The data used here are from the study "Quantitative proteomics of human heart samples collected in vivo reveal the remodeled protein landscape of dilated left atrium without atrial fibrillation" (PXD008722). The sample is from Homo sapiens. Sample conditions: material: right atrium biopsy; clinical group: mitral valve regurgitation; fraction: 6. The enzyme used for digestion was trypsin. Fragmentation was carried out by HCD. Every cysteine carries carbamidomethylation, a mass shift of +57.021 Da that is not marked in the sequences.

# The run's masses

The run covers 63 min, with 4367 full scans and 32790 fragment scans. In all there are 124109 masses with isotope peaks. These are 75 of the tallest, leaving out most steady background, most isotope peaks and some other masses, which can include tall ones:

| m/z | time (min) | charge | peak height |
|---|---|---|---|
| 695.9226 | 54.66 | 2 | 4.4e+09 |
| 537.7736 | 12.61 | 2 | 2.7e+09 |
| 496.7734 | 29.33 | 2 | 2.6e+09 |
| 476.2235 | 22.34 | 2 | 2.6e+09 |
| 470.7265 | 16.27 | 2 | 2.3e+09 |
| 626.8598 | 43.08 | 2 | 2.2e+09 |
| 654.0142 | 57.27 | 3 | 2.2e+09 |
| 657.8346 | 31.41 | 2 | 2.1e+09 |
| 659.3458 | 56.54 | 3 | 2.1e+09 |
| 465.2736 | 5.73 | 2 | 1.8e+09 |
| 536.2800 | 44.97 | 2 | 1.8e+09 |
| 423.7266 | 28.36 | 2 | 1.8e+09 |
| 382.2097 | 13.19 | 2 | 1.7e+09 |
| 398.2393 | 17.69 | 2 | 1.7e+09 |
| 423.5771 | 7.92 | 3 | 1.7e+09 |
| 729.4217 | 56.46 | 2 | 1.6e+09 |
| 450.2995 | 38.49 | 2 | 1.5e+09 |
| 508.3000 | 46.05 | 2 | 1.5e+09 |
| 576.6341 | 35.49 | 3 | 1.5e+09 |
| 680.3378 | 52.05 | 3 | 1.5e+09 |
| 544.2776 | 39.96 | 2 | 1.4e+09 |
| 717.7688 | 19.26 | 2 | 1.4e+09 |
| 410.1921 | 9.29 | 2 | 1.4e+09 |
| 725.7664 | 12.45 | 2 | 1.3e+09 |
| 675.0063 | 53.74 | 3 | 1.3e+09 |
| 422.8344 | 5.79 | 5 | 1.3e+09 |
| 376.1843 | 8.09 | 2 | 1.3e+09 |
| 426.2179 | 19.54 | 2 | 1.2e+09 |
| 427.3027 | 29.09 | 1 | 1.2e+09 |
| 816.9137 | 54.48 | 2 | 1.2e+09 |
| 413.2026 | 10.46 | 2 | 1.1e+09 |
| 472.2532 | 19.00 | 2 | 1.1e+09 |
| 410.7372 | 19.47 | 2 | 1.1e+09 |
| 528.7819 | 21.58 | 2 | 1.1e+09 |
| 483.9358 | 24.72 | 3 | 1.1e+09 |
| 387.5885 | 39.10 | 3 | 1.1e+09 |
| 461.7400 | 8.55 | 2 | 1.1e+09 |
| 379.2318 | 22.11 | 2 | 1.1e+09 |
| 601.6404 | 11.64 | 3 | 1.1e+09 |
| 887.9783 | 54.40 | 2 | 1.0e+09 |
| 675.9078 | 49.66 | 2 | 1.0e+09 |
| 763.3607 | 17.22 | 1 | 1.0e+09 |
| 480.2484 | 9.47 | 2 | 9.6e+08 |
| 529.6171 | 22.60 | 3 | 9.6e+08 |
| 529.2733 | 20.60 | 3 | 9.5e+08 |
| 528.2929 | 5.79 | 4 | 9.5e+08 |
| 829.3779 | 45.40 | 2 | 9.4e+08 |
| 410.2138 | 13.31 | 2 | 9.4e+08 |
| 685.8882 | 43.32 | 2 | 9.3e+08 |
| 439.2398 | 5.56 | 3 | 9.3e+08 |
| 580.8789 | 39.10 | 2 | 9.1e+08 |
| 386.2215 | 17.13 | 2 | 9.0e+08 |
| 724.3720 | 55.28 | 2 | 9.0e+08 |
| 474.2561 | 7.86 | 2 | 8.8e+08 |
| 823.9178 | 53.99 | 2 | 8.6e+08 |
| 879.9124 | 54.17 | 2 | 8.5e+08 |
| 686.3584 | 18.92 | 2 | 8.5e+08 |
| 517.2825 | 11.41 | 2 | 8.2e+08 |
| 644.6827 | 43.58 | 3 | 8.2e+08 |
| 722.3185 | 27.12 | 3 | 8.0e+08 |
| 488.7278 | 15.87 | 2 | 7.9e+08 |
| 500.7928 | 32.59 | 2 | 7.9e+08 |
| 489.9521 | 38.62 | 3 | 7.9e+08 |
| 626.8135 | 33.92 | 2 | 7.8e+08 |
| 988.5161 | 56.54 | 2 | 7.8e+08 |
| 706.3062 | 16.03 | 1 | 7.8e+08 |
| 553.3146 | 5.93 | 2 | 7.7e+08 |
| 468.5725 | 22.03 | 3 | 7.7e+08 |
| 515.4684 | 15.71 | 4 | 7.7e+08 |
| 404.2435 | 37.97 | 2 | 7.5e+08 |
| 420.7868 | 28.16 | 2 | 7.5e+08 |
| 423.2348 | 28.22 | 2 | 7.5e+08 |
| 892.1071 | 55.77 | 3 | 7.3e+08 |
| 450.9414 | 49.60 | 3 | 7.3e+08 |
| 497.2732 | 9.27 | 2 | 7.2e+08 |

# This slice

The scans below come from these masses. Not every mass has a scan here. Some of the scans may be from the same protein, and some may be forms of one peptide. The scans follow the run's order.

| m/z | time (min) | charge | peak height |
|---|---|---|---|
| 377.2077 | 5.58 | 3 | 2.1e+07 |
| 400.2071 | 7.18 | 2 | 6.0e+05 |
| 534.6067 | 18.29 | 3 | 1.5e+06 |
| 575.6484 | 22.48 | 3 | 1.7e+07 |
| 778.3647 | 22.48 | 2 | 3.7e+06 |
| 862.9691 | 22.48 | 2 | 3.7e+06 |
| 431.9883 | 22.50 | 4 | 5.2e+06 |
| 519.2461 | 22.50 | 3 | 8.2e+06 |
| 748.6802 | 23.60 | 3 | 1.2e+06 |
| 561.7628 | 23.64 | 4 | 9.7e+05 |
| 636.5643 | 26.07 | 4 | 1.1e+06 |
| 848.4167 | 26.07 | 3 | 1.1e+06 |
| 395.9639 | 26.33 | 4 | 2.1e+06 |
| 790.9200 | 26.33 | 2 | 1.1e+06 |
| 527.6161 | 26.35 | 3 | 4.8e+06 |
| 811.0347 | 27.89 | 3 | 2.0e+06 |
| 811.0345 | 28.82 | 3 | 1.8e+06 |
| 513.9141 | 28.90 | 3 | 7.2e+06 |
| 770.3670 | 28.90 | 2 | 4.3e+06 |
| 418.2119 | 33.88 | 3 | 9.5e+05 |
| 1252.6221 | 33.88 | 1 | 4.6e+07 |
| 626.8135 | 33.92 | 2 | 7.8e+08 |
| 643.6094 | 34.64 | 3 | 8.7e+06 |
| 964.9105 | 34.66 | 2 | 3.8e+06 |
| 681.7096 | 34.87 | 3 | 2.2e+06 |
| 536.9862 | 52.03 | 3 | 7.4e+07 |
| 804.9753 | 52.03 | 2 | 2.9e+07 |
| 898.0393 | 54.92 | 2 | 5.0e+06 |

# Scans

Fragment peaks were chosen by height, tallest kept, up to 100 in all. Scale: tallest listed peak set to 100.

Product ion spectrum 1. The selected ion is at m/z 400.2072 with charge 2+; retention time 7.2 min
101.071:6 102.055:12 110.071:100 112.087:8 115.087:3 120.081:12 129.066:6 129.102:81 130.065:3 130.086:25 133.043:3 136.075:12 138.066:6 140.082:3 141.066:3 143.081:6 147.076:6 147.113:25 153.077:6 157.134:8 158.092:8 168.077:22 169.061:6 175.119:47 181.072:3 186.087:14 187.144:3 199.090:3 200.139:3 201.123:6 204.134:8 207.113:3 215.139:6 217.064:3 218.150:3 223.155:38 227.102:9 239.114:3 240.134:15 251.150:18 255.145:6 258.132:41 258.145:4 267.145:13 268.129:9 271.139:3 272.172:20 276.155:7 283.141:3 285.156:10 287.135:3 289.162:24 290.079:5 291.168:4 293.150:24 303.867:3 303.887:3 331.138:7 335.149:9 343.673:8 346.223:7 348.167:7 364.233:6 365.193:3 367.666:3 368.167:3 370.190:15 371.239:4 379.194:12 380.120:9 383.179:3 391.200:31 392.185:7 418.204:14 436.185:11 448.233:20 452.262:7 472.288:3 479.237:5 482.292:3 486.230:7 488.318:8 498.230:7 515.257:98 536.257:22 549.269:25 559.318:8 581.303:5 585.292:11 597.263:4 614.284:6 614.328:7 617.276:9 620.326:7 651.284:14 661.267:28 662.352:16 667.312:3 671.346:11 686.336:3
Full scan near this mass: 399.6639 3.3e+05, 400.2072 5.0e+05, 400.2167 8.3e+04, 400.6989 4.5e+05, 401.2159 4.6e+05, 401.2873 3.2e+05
ID: QGVPENR
Assignment confidence: high, 99%
Labelled peaks: {"101.07": "a1", "102.06": "immonium E", "112.09": "immonium R-NH3", "158.09": "a2", "168.08": "b2-H2O", "169.06": "b2-NH3", "175.12": "y1", "186.09": "b2", "258.13": "y4++", "267.15": "b3-H2O", "268.13": "b3-NH3", "285.16": "b3", "289.16": "y2", "391.20": "parent-H2O++", "418.20": "y3", "498.23": "y4-NH3", "515.26": "y4", "614.33": "y5", "671.35": "y6"}

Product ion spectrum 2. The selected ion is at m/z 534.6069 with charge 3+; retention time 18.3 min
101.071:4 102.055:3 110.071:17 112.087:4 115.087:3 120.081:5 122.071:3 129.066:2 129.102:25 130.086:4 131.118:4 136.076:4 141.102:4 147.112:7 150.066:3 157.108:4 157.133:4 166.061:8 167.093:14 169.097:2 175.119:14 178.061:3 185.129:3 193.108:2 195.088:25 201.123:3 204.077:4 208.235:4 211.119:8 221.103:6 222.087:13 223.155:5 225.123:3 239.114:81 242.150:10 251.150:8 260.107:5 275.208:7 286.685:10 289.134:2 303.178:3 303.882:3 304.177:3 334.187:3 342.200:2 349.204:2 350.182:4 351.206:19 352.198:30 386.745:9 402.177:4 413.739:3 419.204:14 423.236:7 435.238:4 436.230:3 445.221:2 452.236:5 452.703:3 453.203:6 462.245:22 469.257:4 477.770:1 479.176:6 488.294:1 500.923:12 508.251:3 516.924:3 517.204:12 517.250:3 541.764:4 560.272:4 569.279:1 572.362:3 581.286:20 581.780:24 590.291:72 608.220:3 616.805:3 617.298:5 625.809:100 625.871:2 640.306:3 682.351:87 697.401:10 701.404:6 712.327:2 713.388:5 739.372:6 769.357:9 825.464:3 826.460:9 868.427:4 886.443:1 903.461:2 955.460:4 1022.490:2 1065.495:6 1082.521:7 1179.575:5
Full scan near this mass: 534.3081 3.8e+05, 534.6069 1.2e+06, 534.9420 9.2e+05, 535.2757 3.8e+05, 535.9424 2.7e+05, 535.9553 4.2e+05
ID: unassigned

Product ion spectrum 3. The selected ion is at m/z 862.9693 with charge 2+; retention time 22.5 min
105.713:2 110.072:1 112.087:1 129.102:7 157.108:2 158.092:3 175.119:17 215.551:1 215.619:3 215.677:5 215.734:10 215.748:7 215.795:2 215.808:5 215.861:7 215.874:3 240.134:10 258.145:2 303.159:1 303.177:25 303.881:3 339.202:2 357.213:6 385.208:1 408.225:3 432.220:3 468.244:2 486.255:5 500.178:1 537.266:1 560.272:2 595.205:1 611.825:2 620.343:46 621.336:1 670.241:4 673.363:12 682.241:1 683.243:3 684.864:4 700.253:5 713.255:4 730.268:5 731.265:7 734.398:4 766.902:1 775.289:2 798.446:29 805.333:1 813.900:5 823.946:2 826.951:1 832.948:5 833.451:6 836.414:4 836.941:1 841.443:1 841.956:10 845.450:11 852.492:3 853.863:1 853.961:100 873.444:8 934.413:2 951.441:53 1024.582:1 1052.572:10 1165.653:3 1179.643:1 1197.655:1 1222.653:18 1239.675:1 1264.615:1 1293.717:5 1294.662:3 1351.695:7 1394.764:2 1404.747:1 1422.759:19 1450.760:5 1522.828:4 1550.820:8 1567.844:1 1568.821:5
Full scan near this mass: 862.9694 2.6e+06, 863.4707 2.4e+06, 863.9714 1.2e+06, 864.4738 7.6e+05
ID: Q(deam)KVEPLRAELQEGAR
Assignment confidence: high, 99%
Labelled peaks: {"112.09": "immonium R-NH3", "157.11": "y1-H2O", "158.09": "y1-NH3", "175.12": "y1", "240.13": "b2-H2O", "258.15": "b2", "303.18": "y3", "339.20": "b3-H2O", "357.21": "b3", "432.22": "y4", "468.24": "b4-H2O", "486.26": "b4", "611.83": "y11-NH3++", "620.34": "y11++", "673.36": "y6", "684.86": "y12++", "734.40": "y13++", "766.90": "b14-H2O++", "798.45": "y14++", "852.49": "b7", "853.96": "parent-H2O++", "873.44": "y8", "1024.58": "a9", "1052.57": "b9", "1165.65": "b10", "1222.65": "y11-NH3", "1239.68": "y11", "1293.72": "b11", "1351.70": "y12-NH3", "1394.76": "a12", "1404.75": "b12-H2O", "1422.76": "b12", "1450.76": "y13-NH3", "1522.83": "a14", "1550.82": "b14"}

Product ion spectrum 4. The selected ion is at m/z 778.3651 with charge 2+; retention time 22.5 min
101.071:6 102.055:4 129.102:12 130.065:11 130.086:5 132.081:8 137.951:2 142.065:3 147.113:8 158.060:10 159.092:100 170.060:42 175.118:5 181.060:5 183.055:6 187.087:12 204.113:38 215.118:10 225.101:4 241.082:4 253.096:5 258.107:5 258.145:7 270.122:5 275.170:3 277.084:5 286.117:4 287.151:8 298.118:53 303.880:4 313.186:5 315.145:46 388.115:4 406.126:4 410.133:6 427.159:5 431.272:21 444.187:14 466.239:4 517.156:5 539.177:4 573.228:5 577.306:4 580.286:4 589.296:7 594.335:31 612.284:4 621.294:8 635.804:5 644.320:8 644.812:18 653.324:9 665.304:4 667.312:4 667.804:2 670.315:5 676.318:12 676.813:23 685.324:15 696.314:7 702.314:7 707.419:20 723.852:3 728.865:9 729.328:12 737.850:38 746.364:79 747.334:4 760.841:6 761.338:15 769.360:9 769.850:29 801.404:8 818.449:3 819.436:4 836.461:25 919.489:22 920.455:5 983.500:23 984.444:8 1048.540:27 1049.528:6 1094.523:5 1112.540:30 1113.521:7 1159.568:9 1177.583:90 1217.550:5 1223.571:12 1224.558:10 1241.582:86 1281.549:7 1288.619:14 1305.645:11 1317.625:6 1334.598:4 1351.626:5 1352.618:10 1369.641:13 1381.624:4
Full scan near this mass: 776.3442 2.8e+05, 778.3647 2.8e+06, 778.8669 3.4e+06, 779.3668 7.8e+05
ID: WQEEM(ox)ELYRQK
Assignment confidence: high, 99%
Labelled peaks: {"101.07": "immonium Q", "102.06": "immonium E", "129.10": "y1-H2O", "130.09": "y1-NH3", "147.11": "y1", "159.09": "immonium W", "258.11": "int QE", "258.15": "y2-NH3", "275.17": "y2", "277.08": "int EM(ox)", "287.15": "a2", "298.12": "b2-NH3", "315.15": "b2", "388.12": "int EEM(ox)-H2O", "406.13": "int EEM(ox)", "427.16": "b3-NH3", "431.27": "y3", "444.19": "b3", "573.23": "b4", "577.31": "y4-NH3", "589.30": "y9-CH4SO++", "594.34": "y4", "612.28": "y9-H2O++", "621.29": "y9++", "653.32": "y10-CH4SO++", "676.32": "y10-H2O++", "676.81": "y10-NH3++", "685.32": "y10++", "707.42": "y5", "746.36": "parent-CH4SO++", "769.36": "parent-H2O++", "769.85": "parent-NH3++", "818.45": "y6-H2O", "819.44": "y6-NH3", "836.46": "y6", "983.50": "y7", "1048.54": "y8-CH4SO", "1094.52": "y8-H2O", "1112.54": "y8", "1177.58": "y9-CH4SO", "1217.55": "b9-CH4SO", "1223.57": "y9-H2O", "1224.56": "y9-NH3", "1241.58": "y9", "1281.55": "b9", "1305.65": "y10-CH4SO", "1351.63": "y10-H2O", "1352.62": "y10-NH3", "1369.64": "y10"}

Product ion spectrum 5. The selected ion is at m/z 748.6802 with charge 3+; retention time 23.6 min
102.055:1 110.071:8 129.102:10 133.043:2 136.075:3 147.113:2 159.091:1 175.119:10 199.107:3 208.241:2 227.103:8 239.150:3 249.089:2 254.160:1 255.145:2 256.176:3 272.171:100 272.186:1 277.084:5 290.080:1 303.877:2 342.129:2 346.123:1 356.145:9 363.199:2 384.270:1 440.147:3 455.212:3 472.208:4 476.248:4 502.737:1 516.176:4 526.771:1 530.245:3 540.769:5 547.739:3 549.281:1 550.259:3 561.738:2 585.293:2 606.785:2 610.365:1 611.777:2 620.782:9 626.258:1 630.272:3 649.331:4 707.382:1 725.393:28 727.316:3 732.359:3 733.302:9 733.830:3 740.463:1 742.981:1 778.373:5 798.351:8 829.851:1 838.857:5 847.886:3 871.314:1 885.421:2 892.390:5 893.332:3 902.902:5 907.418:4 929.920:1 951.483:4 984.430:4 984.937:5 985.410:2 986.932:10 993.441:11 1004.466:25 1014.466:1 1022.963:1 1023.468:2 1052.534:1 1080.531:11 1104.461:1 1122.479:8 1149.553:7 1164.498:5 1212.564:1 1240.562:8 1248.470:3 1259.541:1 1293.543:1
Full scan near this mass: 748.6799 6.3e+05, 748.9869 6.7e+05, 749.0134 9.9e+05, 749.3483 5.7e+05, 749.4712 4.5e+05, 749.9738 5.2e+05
ID: VRKPEDPEECPEEVYDPR
Assignment confidence: high, 99%
Labelled peaks: {"102.06": "immonium E", "133.04": "immonium C(cam)", "136.08": "immonium Y", "175.12": "y1", "199.11": "int PE-CO", "227.10": "int PE", "239.15": "b2-NH3", "254.16": "y2-H2O", "255.15": "y2-NH3", "256.18": "b2", "272.17": "y2", "290.08": "int EC", "342.13": "int PED", "356.15": "int PEE", "363.20": "b6++", "384.27": "b3", "455.21": "int PEEV", "476.25": "b8++", "502.74": "y8++", "516.18": "int PEEC", "540.77": "b9++", "550.26": "y4", "610.37": "b5", "611.78": "b10-H2O++", "620.78": "b10++", "649.33": "y5", "707.38": "b6-H2O", "725.39": "b6", "733.30": "int PEEVYD", "733.83": "b12++", "778.37": "y6", "798.35": "b13++", "847.89": "b14++", "907.42": "y7", "951.48": "b8", "986.93": "b16++", "1004.47": "y8", "1052.53": "a9", "1080.53": "b9", "1164.50": "y9", "1212.56": "a10", "1240.56": "b10", "1293.54": "y10"}

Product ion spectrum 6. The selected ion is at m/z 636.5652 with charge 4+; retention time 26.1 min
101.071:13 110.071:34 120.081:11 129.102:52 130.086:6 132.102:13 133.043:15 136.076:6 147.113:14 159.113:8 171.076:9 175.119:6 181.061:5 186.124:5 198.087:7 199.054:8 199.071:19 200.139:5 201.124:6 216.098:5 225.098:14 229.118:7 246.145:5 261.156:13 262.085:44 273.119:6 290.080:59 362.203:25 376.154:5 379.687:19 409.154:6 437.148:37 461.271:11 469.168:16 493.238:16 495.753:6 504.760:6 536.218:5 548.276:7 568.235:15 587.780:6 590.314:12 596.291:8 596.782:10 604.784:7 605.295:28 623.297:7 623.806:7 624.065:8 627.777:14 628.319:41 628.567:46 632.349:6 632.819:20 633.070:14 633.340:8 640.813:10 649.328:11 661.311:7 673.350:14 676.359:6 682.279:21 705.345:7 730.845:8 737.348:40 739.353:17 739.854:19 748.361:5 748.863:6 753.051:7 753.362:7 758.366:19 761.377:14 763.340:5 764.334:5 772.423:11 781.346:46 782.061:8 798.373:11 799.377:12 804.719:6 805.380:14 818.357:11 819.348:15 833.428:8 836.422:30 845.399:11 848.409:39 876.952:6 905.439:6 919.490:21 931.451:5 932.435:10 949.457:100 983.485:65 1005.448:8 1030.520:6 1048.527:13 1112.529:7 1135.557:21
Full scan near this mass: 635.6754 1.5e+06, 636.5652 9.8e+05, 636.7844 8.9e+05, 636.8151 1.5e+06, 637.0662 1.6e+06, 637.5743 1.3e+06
ID: HSEDVNVKVSNAQSVTSERETNI
Assignment confidence: high, 99%
Labelled peaks: {"101.07": "immonium Q", "110.07": "immonium H", "132.10": "y1", "225.10": "b2", "229.12": "y2-NH3", "246.15": "y2", "273.12": "int SNA", "469.17": "b4", "495.75": "b9-H2O++", "504.76": "b9++", "548.28": "b10++", "568.24": "b5", "596.29": "b11-H2O++", "596.78": "b11-NH3++", "605.30": "b11++", "640.81": "b12++", "682.28": "b6", "739.35": "b14-H2O++", "739.85": "b14-H2O++ iso1", "748.36": "b14++", "748.86": "b14++ iso1", "761.38": "y6", "763.34": "b7-H2O", "781.35": "b7", "804.72": "b22+++", "848.41": "y7", "931.45": "y8-H2O", "932.44": "y8-NH3", "949.46": "y8", "1030.52": "y9-H2O", "1048.53": "y9", "1135.56": "y10"}

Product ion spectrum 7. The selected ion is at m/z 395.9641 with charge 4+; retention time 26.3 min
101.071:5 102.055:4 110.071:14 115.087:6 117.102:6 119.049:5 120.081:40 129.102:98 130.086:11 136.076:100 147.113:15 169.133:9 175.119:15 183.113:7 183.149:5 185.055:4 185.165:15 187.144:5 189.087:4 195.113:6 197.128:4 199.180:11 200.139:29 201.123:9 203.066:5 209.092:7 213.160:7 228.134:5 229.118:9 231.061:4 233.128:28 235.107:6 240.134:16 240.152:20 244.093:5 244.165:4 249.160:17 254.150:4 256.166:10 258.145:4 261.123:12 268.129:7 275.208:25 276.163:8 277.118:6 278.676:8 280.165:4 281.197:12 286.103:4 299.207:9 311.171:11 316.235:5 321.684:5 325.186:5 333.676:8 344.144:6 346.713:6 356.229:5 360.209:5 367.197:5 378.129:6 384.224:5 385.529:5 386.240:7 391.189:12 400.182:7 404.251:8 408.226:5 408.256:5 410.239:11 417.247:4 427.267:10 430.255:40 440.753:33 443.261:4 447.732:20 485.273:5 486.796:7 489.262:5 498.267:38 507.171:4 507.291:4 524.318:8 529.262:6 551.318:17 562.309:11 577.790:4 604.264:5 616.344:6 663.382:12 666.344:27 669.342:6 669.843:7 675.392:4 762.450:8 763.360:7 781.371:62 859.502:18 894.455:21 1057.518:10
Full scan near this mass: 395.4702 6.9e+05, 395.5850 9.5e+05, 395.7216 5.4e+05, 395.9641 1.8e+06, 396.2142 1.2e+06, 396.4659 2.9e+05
ID: AKVQPYLDDFQ(deam)KK
Assignment confidence: high, 99%
Labelled peaks: {"101.07": "immonium Q", "120.08": "immonium F", "129.10": "y1-H2O", "130.09": "y1-NH3", "136.08": "immonium Y", "147.11": "y1", "183.11": "b2-NH3", "200.14": "b2", "201.12": "int LD-CO", "203.07": "int DD-CO", "228.13": "int VQ", "229.12": "int LD", "231.06": "int DD", "233.13": "int PY-CO", "254.15": "b5-NH3++", "258.15": "int Q(deam)K", "261.12": "int PY", "275.21": "y2", "276.16": "y4++", "277.12": "int FQ(deam)", "281.20": "b3-H2O", "299.21": "b3", "325.19": "int VQP", "333.68": "y5++", "344.14": "int LDD", "356.23": "int KVQ", "378.13": "int DDF", "385.53": "y9+++", "386.24": "y3-H2O", "391.19": "y6++", "404.25": "y3", "410.24": "b4-NH3", "427.27": "b4", "447.73": "y7++", "507.17": "int DDFQ(deam)", "507.29": "b5-NH3", "524.32": "b5", "529.26": "y8++", "551.32": "y4", "577.79": "y9++", "604.26": "int PYLDD", "666.34": "y5", "763.36": "y6-H2O", "781.37": "y6", "894.46": "y7", "1057.52": "y8"}

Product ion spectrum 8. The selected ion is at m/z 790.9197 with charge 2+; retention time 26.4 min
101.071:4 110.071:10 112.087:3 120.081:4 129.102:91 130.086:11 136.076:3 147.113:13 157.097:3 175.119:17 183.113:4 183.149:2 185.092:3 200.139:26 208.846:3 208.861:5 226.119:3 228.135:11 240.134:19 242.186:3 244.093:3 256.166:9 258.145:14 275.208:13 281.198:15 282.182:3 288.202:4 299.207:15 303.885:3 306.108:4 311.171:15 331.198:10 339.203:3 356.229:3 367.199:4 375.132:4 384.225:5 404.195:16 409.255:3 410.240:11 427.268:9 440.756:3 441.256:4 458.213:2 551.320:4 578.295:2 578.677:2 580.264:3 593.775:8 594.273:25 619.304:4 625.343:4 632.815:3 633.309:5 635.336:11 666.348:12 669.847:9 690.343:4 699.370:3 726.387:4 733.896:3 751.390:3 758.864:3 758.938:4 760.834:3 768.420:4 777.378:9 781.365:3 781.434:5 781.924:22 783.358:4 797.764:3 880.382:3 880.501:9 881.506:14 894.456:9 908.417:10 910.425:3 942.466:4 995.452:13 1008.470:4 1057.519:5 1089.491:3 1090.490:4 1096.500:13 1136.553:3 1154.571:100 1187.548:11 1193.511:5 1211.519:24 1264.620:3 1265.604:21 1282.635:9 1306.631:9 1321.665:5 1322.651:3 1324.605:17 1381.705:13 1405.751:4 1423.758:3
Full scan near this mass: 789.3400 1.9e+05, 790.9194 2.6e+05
The same neutral mass as scan 7, at another charge and at about the same time. Recurring here: that scan's b4, y1, y2, y4, y5, y6, y7 and y8.
ID: AKVQPYLDDFQ(deam)KK
Assignment confidence: high, 98%
Labelled peaks: {"101.07": "immonium Q", "120.08": "immonium F", "129.10": "y1-H2O", "130.09": "y1-NH3", "136.08": "immonium Y", "147.11": "y1", "183.11": "b2-NH3", "200.14": "b2", "275.21": "y2", "281.20": "b3-H2O", "282.18": "b3-NH3", "299.21": "b3", "356.23": "int KVQ", "409.26": "b4-H2O", "410.24": "b4-NH3", "427.27": "b4", "551.32": "y4", "632.82": "y10-H2O++", "633.31": "y10-NH3++", "666.35": "y5", "781.37": "y6", "894.46": "y7", "1057.52": "y8", "1136.55": "y9-H2O", "1154.57": "y9", "1264.62": "y10-H2O", "1265.60": "y10-NH3", "1282.64": "y10", "1306.63": "b11", "1381.71": "y11"}

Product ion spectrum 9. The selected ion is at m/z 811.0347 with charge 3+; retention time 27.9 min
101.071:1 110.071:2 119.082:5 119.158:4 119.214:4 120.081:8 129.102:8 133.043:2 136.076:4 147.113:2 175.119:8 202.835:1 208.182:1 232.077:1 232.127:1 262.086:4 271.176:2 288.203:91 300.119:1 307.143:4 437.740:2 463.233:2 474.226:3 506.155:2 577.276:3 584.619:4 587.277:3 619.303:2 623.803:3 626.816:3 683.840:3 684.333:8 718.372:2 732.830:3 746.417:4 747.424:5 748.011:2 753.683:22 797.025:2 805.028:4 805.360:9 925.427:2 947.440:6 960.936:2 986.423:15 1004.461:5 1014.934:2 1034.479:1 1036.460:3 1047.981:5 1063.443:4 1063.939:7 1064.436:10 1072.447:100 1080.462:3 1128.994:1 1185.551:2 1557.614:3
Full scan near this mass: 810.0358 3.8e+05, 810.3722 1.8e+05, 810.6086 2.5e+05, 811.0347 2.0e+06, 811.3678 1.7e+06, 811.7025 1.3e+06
ID: GDFSSANNRDN(deam)TYNRVSEDLR
Assignment confidence: low, 50%
Not ruled out: GDFSSANNRDNTYN(deam)RVSEDLR - very low, 30%; other - very low, 20%
Labelled peaks, assuming the first: {"120.08": "immonium F", "136.08": "immonium Y", "175.12": "y1", "271.18": "y2-NH3", "288.20": "y2", "437.74": "y7++", "619.30": "y5", "626.82": "y10++", "684.33": "y11++", "718.37": "y6", "753.68": "y19+++", "805.03": "parent-H2O+++", "805.36": "parent-NH3+++", "925.43": "y15-NH3++", "960.94": "y16-NH3++", "1004.46": "y17-NH3++", "1014.93": "b18++", "1047.98": "y18-NH3++", "1063.44": "b19-H2O++", "1063.94": "b19-NH3++", "1064.44": "b10", "1072.45": "b19++", "1128.99": "b20++", "1557.61": "b14"}

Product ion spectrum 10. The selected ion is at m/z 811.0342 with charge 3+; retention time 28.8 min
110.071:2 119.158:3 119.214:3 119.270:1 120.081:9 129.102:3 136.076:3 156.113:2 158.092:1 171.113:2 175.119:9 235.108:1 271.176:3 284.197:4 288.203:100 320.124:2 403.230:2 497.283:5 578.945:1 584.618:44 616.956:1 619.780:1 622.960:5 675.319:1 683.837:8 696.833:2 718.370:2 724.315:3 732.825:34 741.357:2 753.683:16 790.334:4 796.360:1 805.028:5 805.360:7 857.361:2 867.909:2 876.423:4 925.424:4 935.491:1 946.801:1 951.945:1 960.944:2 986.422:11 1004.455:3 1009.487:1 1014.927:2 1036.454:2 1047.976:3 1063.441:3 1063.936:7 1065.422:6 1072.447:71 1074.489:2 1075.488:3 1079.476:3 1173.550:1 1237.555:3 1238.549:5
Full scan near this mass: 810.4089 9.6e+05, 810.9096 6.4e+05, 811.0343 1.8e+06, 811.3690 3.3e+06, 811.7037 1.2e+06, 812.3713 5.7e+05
ID: GDFSSAN(deam)NRDNTYNRVSEDLR
Assignment confidence: medium, 75%
Not ruled out: GDFSSANN(deam)RDNTYNRVSEDLR - very low, 5%; other - very low, 20%
Labelled peaks, assuming the first: {"120.08": "immonium F", "136.08": "immonium Y", "158.09": "y1-NH3", "175.12": "y1", "235.11": "int FS", "271.18": "y2-NH3", "288.20": "y2", "320.12": "b3", "403.23": "y3", "675.32": "y11-NH3++", "683.84": "y11++", "718.37": "y6", "741.36": "y12++", "753.68": "y19+++", "805.03": "parent-H2O+++", "805.36": "parent-NH3+++", "857.36": "b15++", "867.91": "y14-NH3++", "876.42": "y14++", "925.42": "y15-NH3++", "960.94": "y16-NH3++", "1004.46": "y17-NH3++", "1014.93": "b18++", "1047.98": "y18-NH3++", "1063.44": "b19-H2O++", "1063.94": "b19-NH3++", "1065.42": "b10", "1072.45": "b19++"}

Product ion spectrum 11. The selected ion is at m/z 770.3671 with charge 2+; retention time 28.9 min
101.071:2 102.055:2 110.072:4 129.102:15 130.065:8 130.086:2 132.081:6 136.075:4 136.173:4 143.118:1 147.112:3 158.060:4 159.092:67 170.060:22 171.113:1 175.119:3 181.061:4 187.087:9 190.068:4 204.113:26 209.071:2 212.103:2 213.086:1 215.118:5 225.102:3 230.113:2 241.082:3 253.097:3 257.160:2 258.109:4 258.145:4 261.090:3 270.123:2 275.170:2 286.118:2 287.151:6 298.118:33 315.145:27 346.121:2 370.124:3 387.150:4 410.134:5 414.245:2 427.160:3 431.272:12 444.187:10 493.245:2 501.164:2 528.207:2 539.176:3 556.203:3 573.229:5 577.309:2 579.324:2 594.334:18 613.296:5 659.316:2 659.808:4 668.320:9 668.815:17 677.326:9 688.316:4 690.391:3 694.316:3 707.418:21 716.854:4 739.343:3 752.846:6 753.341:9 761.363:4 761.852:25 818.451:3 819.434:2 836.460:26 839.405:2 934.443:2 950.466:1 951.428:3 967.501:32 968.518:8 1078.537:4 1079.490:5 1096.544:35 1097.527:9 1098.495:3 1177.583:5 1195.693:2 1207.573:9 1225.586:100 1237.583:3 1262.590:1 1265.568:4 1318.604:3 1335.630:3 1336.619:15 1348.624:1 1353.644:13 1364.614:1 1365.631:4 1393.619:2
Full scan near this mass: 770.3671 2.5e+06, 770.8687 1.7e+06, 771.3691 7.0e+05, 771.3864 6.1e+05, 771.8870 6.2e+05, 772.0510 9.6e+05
Against scan 4, the neutral mass is about 16.00 Da lighter. Recurring here: that scan's b3, b4, y1, y2, y3, y4, y5 and y6. Moved by the same mass, divided by the ion's charge: scan 4's b9 to 1265.57, y7 to 967.50, y8 to 1096.54, y9 to 1225.59, y9++ to 613.30.
ID: WQEEMELYRQK
Assignment confidence: high, 99%
Labelled peaks: {"101.07": "immonium Q", "102.06": "immonium E", "129.10": "y1-H2O", "130.09": "y1-NH3", "136.08": "immonium Y", "147.11": "y1", "159.09": "immonium W", "230.11": "int QE-CO", "257.16": "y2-H2O", "258.11": "int QE", "258.15": "y2-NH3", "261.09": "int EM", "275.17": "y2", "287.15": "a2", "298.12": "b2-NH3", "315.15": "b2", "387.15": "int QEE", "414.25": "y3-NH3", "427.16": "b3-NH3", "431.27": "y3", "444.19": "b3", "556.20": "b4-NH3", "573.23": "b4", "577.31": "y4-NH3", "594.33": "y4", "613.30": "y9++", "668.32": "y10-H2O++", "668.82": "y10-NH3++", "677.33": "y10++", "690.39": "y5-NH3", "707.42": "y5", "761.36": "parent-H2O++", "761.85": "parent-NH3++", "818.45": "y6-H2O", "819.43": "y6-NH3", "836.46": "y6", "950.47": "y7-NH3", "967.50": "y7", "1078.54": "y8-H2O", "1096.54": "y8", "1207.57": "y9-H2O", "1225.59": "y9", "1265.57": "b9", "1335.63": "y10-H2O", "1336.62": "y10-NH3", "1353.64": "y10", "1365.63": "a10", "1393.62": "b10"}

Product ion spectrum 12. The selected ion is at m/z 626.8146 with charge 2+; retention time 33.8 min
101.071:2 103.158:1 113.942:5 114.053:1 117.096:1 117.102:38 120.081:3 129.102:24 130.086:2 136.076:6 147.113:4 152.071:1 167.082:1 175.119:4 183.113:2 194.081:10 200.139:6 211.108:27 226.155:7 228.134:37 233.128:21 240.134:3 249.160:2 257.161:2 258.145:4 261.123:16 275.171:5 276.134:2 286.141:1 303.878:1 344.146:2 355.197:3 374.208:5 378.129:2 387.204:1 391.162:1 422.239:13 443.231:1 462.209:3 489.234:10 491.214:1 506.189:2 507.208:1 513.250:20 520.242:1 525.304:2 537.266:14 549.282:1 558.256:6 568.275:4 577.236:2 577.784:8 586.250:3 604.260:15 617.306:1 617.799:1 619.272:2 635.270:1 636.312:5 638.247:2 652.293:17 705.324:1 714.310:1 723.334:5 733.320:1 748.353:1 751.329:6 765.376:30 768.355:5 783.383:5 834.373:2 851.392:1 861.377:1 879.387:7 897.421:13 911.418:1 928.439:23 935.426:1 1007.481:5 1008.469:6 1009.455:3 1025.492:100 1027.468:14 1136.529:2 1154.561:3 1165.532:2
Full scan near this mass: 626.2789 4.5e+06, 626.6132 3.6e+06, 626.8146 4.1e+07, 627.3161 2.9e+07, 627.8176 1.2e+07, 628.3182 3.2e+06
ID: VQPYLDDFQK
Assignment confidence: high, 99%
Labelled peaks: {"101.07": "immonium Q", "120.08": "immonium F", "129.10": "y1-H2O", "130.09": "y1-NH3", "136.08": "immonium Y", "147.11": "y1", "200.14": "a2", "211.11": "b2-NH3", "228.13": "b2", "233.13": "int PY-CO", "257.16": "y2-H2O", "258.15": "y2-NH3", "261.12": "int PY", "275.17": "y2", "276.13": "int FQ", "344.15": "int LDD", "374.21": "int PYL", "378.13": "int DDF", "391.16": "int DFQ", "422.24": "y3", "489.23": "int PYLD", "491.21": "int LDDF", "506.19": "int DDFQ", "507.21": "int YLDD", "513.25": "y8++", "520.24": "y4-NH3", "537.27": "y4", "568.28": "y9-H2O++", "604.26": "int PYLDD", "635.27": "y5-NH3", "652.29": "y5", "748.35": "y6-NH3", "751.33": "int PYLDDF", "765.38": "y6", "911.42": "y7-NH3", "928.44": "y7", "1007.48": "y8-H2O", "1008.47": "y8-NH3", "1025.49": "y8", "1136.53": "y9-NH3"}

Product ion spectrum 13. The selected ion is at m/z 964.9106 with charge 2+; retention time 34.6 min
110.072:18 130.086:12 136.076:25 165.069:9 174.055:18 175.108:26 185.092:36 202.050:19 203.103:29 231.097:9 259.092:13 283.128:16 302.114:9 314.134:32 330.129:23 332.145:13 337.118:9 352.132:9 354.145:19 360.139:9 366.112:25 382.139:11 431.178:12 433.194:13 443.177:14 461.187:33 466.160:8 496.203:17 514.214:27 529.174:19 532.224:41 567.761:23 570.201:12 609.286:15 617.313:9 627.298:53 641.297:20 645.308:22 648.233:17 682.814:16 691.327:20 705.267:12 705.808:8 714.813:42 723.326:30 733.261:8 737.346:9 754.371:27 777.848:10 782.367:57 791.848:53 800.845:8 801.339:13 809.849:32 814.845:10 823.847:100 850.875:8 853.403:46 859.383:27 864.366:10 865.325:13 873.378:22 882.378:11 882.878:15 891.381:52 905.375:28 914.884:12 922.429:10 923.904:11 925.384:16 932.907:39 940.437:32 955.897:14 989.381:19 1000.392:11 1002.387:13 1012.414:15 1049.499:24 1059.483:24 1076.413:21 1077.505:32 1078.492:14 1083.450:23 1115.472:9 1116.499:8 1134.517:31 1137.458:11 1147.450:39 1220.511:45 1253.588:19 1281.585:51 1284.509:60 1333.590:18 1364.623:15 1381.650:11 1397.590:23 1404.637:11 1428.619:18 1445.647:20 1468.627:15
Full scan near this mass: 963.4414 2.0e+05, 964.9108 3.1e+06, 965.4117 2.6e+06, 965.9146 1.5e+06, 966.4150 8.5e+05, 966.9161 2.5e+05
ID: TTEEALHASHGFM(ox)W(diox)YT
Assignment confidence: fairly high, 90%
Labelled peaks: {"110.07": "immonium H", "136.08": "immonium Y", "175.11": "a2", "185.09": "b2-H2O", "203.10": "b2", "231.10": "int TE", "259.09": "int EE", "283.13": "y2", "314.13": "b3-H2O", "330.13": "int EEA", "332.15": "b3", "352.13": "int GFM(ox)", "354.15": "int W(diox)Y-CO", "360.14": "int TEE", "366.11": "int M(ox)W(diox)", "382.14": "int W(diox)Y", "431.18": "int TEEA", "433.19": "a4", "443.18": "b4-H2O", "461.19": "b4", "514.21": "b5-H2O", "529.17": "int M(ox)W(diox)Y", "532.22": "b5", "567.76": "b11++", "570.20": "int GFM(ox)W(diox)", "617.31": "a6", "627.30": "b6-H2O", "641.30": "b12++", "645.31": "b6", "648.23": "y4", "705.81": "b13-H2O++", "714.81": "b13++", "754.37": "a7", "782.37": "b7", "814.85": "b14-H2O++", "823.85": "b14++", "853.40": "b8", "905.38": "b15++", "922.43": "b9-H2O", "925.38": "y7-CH4SO", "932.91": "parent-CH4SO++", "940.44": "b9", "955.90": "parent-H2O++", "989.38": "y7", "1012.41": "y8-CH4SO", "1059.48": "b10-H2O", "1076.41": "y8", "1083.45": "y9-CH4SO", "1116.50": "b11-H2O", "1134.52": "b11", "1147.45": "y9", "1220.51": "y10-CH4SO", "1253.59": "a12", "1281.59": "b12", "1284.51": "y10", "1333.59": "y11-CH4SO", "1364.62": "b13-CH4SO", "1397.59": "y11", "1404.64": "y12-CH4SO", "1428.62": "b13", "1468.63": "y12"}

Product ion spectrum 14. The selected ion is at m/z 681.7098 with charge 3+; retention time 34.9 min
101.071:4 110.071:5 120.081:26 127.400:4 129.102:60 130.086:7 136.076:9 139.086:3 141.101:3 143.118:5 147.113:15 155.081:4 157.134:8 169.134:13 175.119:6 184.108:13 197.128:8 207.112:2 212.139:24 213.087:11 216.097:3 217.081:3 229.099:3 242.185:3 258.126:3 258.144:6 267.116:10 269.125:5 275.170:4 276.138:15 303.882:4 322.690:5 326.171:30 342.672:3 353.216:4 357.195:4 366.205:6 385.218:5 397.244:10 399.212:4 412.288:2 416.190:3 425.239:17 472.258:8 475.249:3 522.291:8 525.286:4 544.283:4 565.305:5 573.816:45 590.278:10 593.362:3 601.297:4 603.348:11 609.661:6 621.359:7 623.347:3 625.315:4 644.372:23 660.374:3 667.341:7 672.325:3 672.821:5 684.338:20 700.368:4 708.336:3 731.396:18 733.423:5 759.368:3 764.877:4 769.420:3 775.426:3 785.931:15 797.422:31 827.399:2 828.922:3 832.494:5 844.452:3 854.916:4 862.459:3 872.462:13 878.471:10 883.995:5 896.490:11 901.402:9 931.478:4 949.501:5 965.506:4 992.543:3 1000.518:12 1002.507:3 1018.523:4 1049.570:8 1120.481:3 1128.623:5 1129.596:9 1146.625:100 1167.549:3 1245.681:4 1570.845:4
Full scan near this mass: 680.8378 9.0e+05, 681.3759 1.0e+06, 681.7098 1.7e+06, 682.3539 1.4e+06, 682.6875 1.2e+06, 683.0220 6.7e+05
ID: M(ox)KPVPDLVPGNFKSQLQK via the M+1 peak
Assignment confidence: high, 99%
Labelled peaks: {"101.07": "immonium Q", "120.08": "immonium F", "129.10": "y1-H2O", "130.09": "y1-NH3", "147.11": "y1", "155.08": "int PG", "169.13": "int PV-CO", "197.13": "int PV", "212.14": "b2-CH4SO", "213.09": "int PD", "216.10": "int SQ", "258.13": "b2-H2O", "258.14": "y2-NH3", "269.13": "int PGN", "275.17": "y2", "276.14": "b2", "326.17": "int PDL", "342.67": "b6++", "399.21": "b7++", "416.19": "int PGNF", "425.24": "int VPDL", "472.26": "b4", "522.29": "int PVPDL", "525.29": "y9++", "544.28": "int PGNFK", "565.31": "y10-NH3++", "573.82": "y10++", "603.35": "y5", "621.36": "int PVPDLV", "623.35": "y11++", "684.34": "b6", "733.42": "b7-CH4SO", "785.93": "y14++", "797.42": "b7", "832.49": "b8-CH4SO", "878.47": "b8-H2O", "884.00": "y16++", "896.49": "b8", "992.54": "y8", "1049.57": "y9", "1128.62": "y10-H2O", "1129.60": "y10-NH3", "1146.63": "y10", "1245.68": "y11", "1570.85": "y14"}

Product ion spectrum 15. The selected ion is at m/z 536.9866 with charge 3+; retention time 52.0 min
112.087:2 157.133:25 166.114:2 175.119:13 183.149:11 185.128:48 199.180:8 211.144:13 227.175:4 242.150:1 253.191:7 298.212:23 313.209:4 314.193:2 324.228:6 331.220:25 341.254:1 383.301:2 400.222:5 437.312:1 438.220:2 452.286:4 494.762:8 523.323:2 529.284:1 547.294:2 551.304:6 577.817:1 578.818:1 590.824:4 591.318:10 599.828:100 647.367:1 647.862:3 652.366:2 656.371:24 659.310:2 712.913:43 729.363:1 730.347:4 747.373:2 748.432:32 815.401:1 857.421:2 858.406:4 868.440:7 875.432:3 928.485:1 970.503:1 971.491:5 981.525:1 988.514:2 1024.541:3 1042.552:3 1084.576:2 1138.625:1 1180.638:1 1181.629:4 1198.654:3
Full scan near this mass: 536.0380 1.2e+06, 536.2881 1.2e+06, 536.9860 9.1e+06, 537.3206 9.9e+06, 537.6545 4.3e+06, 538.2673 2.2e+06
ID: IALLPLLQAETDRR
Assignment confidence: high, 99%
Labelled peaks: {"112.09": "immonium R-NH3", "157.13": "a2", "166.11": "y2++", "175.12": "y1", "183.15": "int LP-CO", "185.13": "b2", "199.18": "int LL-CO", "211.14": "int LP", "227.18": "int LL", "242.15": "int LQ", "298.21": "b3", "313.21": "y2-H2O", "314.19": "y2-NH3", "324.23": "int LLP", "331.22": "y2", "437.31": "int LLPL", "438.22": "y7++", "452.29": "int PLLQ", "494.76": "y8++", "523.32": "int PLLQA", "529.28": "y4-H2O", "547.29": "y4", "551.30": "y9++", "590.82": "y10-H2O++", "591.32": "y10-NH3++", "599.83": "y10++", "647.37": "y11-H2O++", "647.86": "y11-NH3++", "652.37": "int PLLQAE", "656.37": "y11++", "659.31": "y5-NH3", "712.91": "y12++", "729.36": "y6-H2O", "730.35": "y6-NH3", "747.37": "y6", "748.43": "y13++", "857.42": "y7-H2O", "858.41": "y7-NH3", "875.43": "y7", "970.50": "y8-H2O", "971.49": "y8-NH3", "988.51": "y8", "1084.58": "y9-NH3", "1180.64": "y10-H2O", "1181.63": "y10-NH3", "1198.65": "y10"}

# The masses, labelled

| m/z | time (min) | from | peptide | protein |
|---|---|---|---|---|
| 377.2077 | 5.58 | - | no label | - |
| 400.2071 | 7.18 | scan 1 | QGVPENR | ATP2B4 |
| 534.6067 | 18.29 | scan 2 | no label | - |
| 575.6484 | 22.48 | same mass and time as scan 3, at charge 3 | Q(deam)KVEPLRAELQEGAR | APOA1 |
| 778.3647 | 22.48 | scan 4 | WQEEM(ox)ELYRQK | APOA1 |
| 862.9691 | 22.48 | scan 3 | Q(deam)KVEPLRAELQEGAR | APOA1 |
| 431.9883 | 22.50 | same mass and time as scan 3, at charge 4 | Q(deam)KVEPLRAELQEGAR | APOA1 |
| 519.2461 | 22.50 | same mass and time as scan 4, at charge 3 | WQEEM(ox)ELYRQK | APOA1 |
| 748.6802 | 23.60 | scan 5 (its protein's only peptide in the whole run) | VRKPEDPEECPEEVYDPR | PSME3IP1 (rests on one peptide) |
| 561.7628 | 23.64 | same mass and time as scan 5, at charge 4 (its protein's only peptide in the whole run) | VRKPEDPEECPEEVYDPR | PSME3IP1 (rests on one peptide) |
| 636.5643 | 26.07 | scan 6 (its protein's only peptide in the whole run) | HSEDVNVKVSNAQSVTSERETNI | SLC16A7 (rests on one peptide) |
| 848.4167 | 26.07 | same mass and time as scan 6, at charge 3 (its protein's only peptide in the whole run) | HSEDVNVKVSNAQSVTSERETNI | SLC16A7 (rests on one peptide) |
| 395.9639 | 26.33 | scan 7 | AKVQPYLDDFQ(deam)KK | APOA1 |
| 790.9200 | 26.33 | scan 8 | AKVQPYLDDFQ(deam)KK | APOA1 |
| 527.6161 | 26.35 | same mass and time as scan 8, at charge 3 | AKVQPYLDDFQ(deam)KK | APOA1 |
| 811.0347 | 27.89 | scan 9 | GDFSSANNRDN(deam)TYNRVSEDLR (site uncertain) | FGA |
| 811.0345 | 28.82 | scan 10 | GDFSSAN(deam)NRDNTYNRVSEDLR (uncertain) | FGA, if the peptide is right |
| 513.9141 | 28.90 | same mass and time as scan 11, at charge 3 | WQEEMELYRQK | APOA1 |
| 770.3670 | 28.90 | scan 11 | WQEEMELYRQK | APOA1 |
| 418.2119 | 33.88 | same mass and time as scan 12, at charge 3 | VQPYLDDFQK | APOA1 |
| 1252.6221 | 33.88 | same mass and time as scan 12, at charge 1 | VQPYLDDFQK | APOA1 |
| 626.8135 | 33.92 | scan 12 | VQPYLDDFQK | APOA1 |
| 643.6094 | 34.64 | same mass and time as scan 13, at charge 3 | TTEEALHASHGFM(ox)W(diox)YT | NDUFA13 |
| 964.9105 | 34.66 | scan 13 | TTEEALHASHGFM(ox)W(diox)YT | NDUFA13 |
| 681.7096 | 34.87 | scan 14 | M(ox)KPVPDLVPGNFKSQLQK via the M+1 peak | FGA |
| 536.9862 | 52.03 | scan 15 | IALLPLLQAETDRR | NDUFA13 |
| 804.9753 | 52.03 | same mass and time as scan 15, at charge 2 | IALLPLLQAETDRR | NDUFA13 |
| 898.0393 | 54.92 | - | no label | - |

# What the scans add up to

- Scans 3, 4, 7, 8, 11 and 12: 4 peptides of Apolipoprotein A-I (APOA1, P02647). These scans cover residues 119-155 of its 267 residues.
- Scans 9 and 14: 2 peptides of Fibrinogen alpha chain (FGA, P02671). These scans cover residues 115-135 and 226-243 of its 866 residues. Scan 10 may belong here too.
- Scans 13 and 15: 2 peptides of NADH dehydrogenase [ubiquinone] 1 alpha subcomplex subunit 13 (NDUFA13, Q9P0J0). These scans cover residues 69-82 and 129-144 of its 144 residues.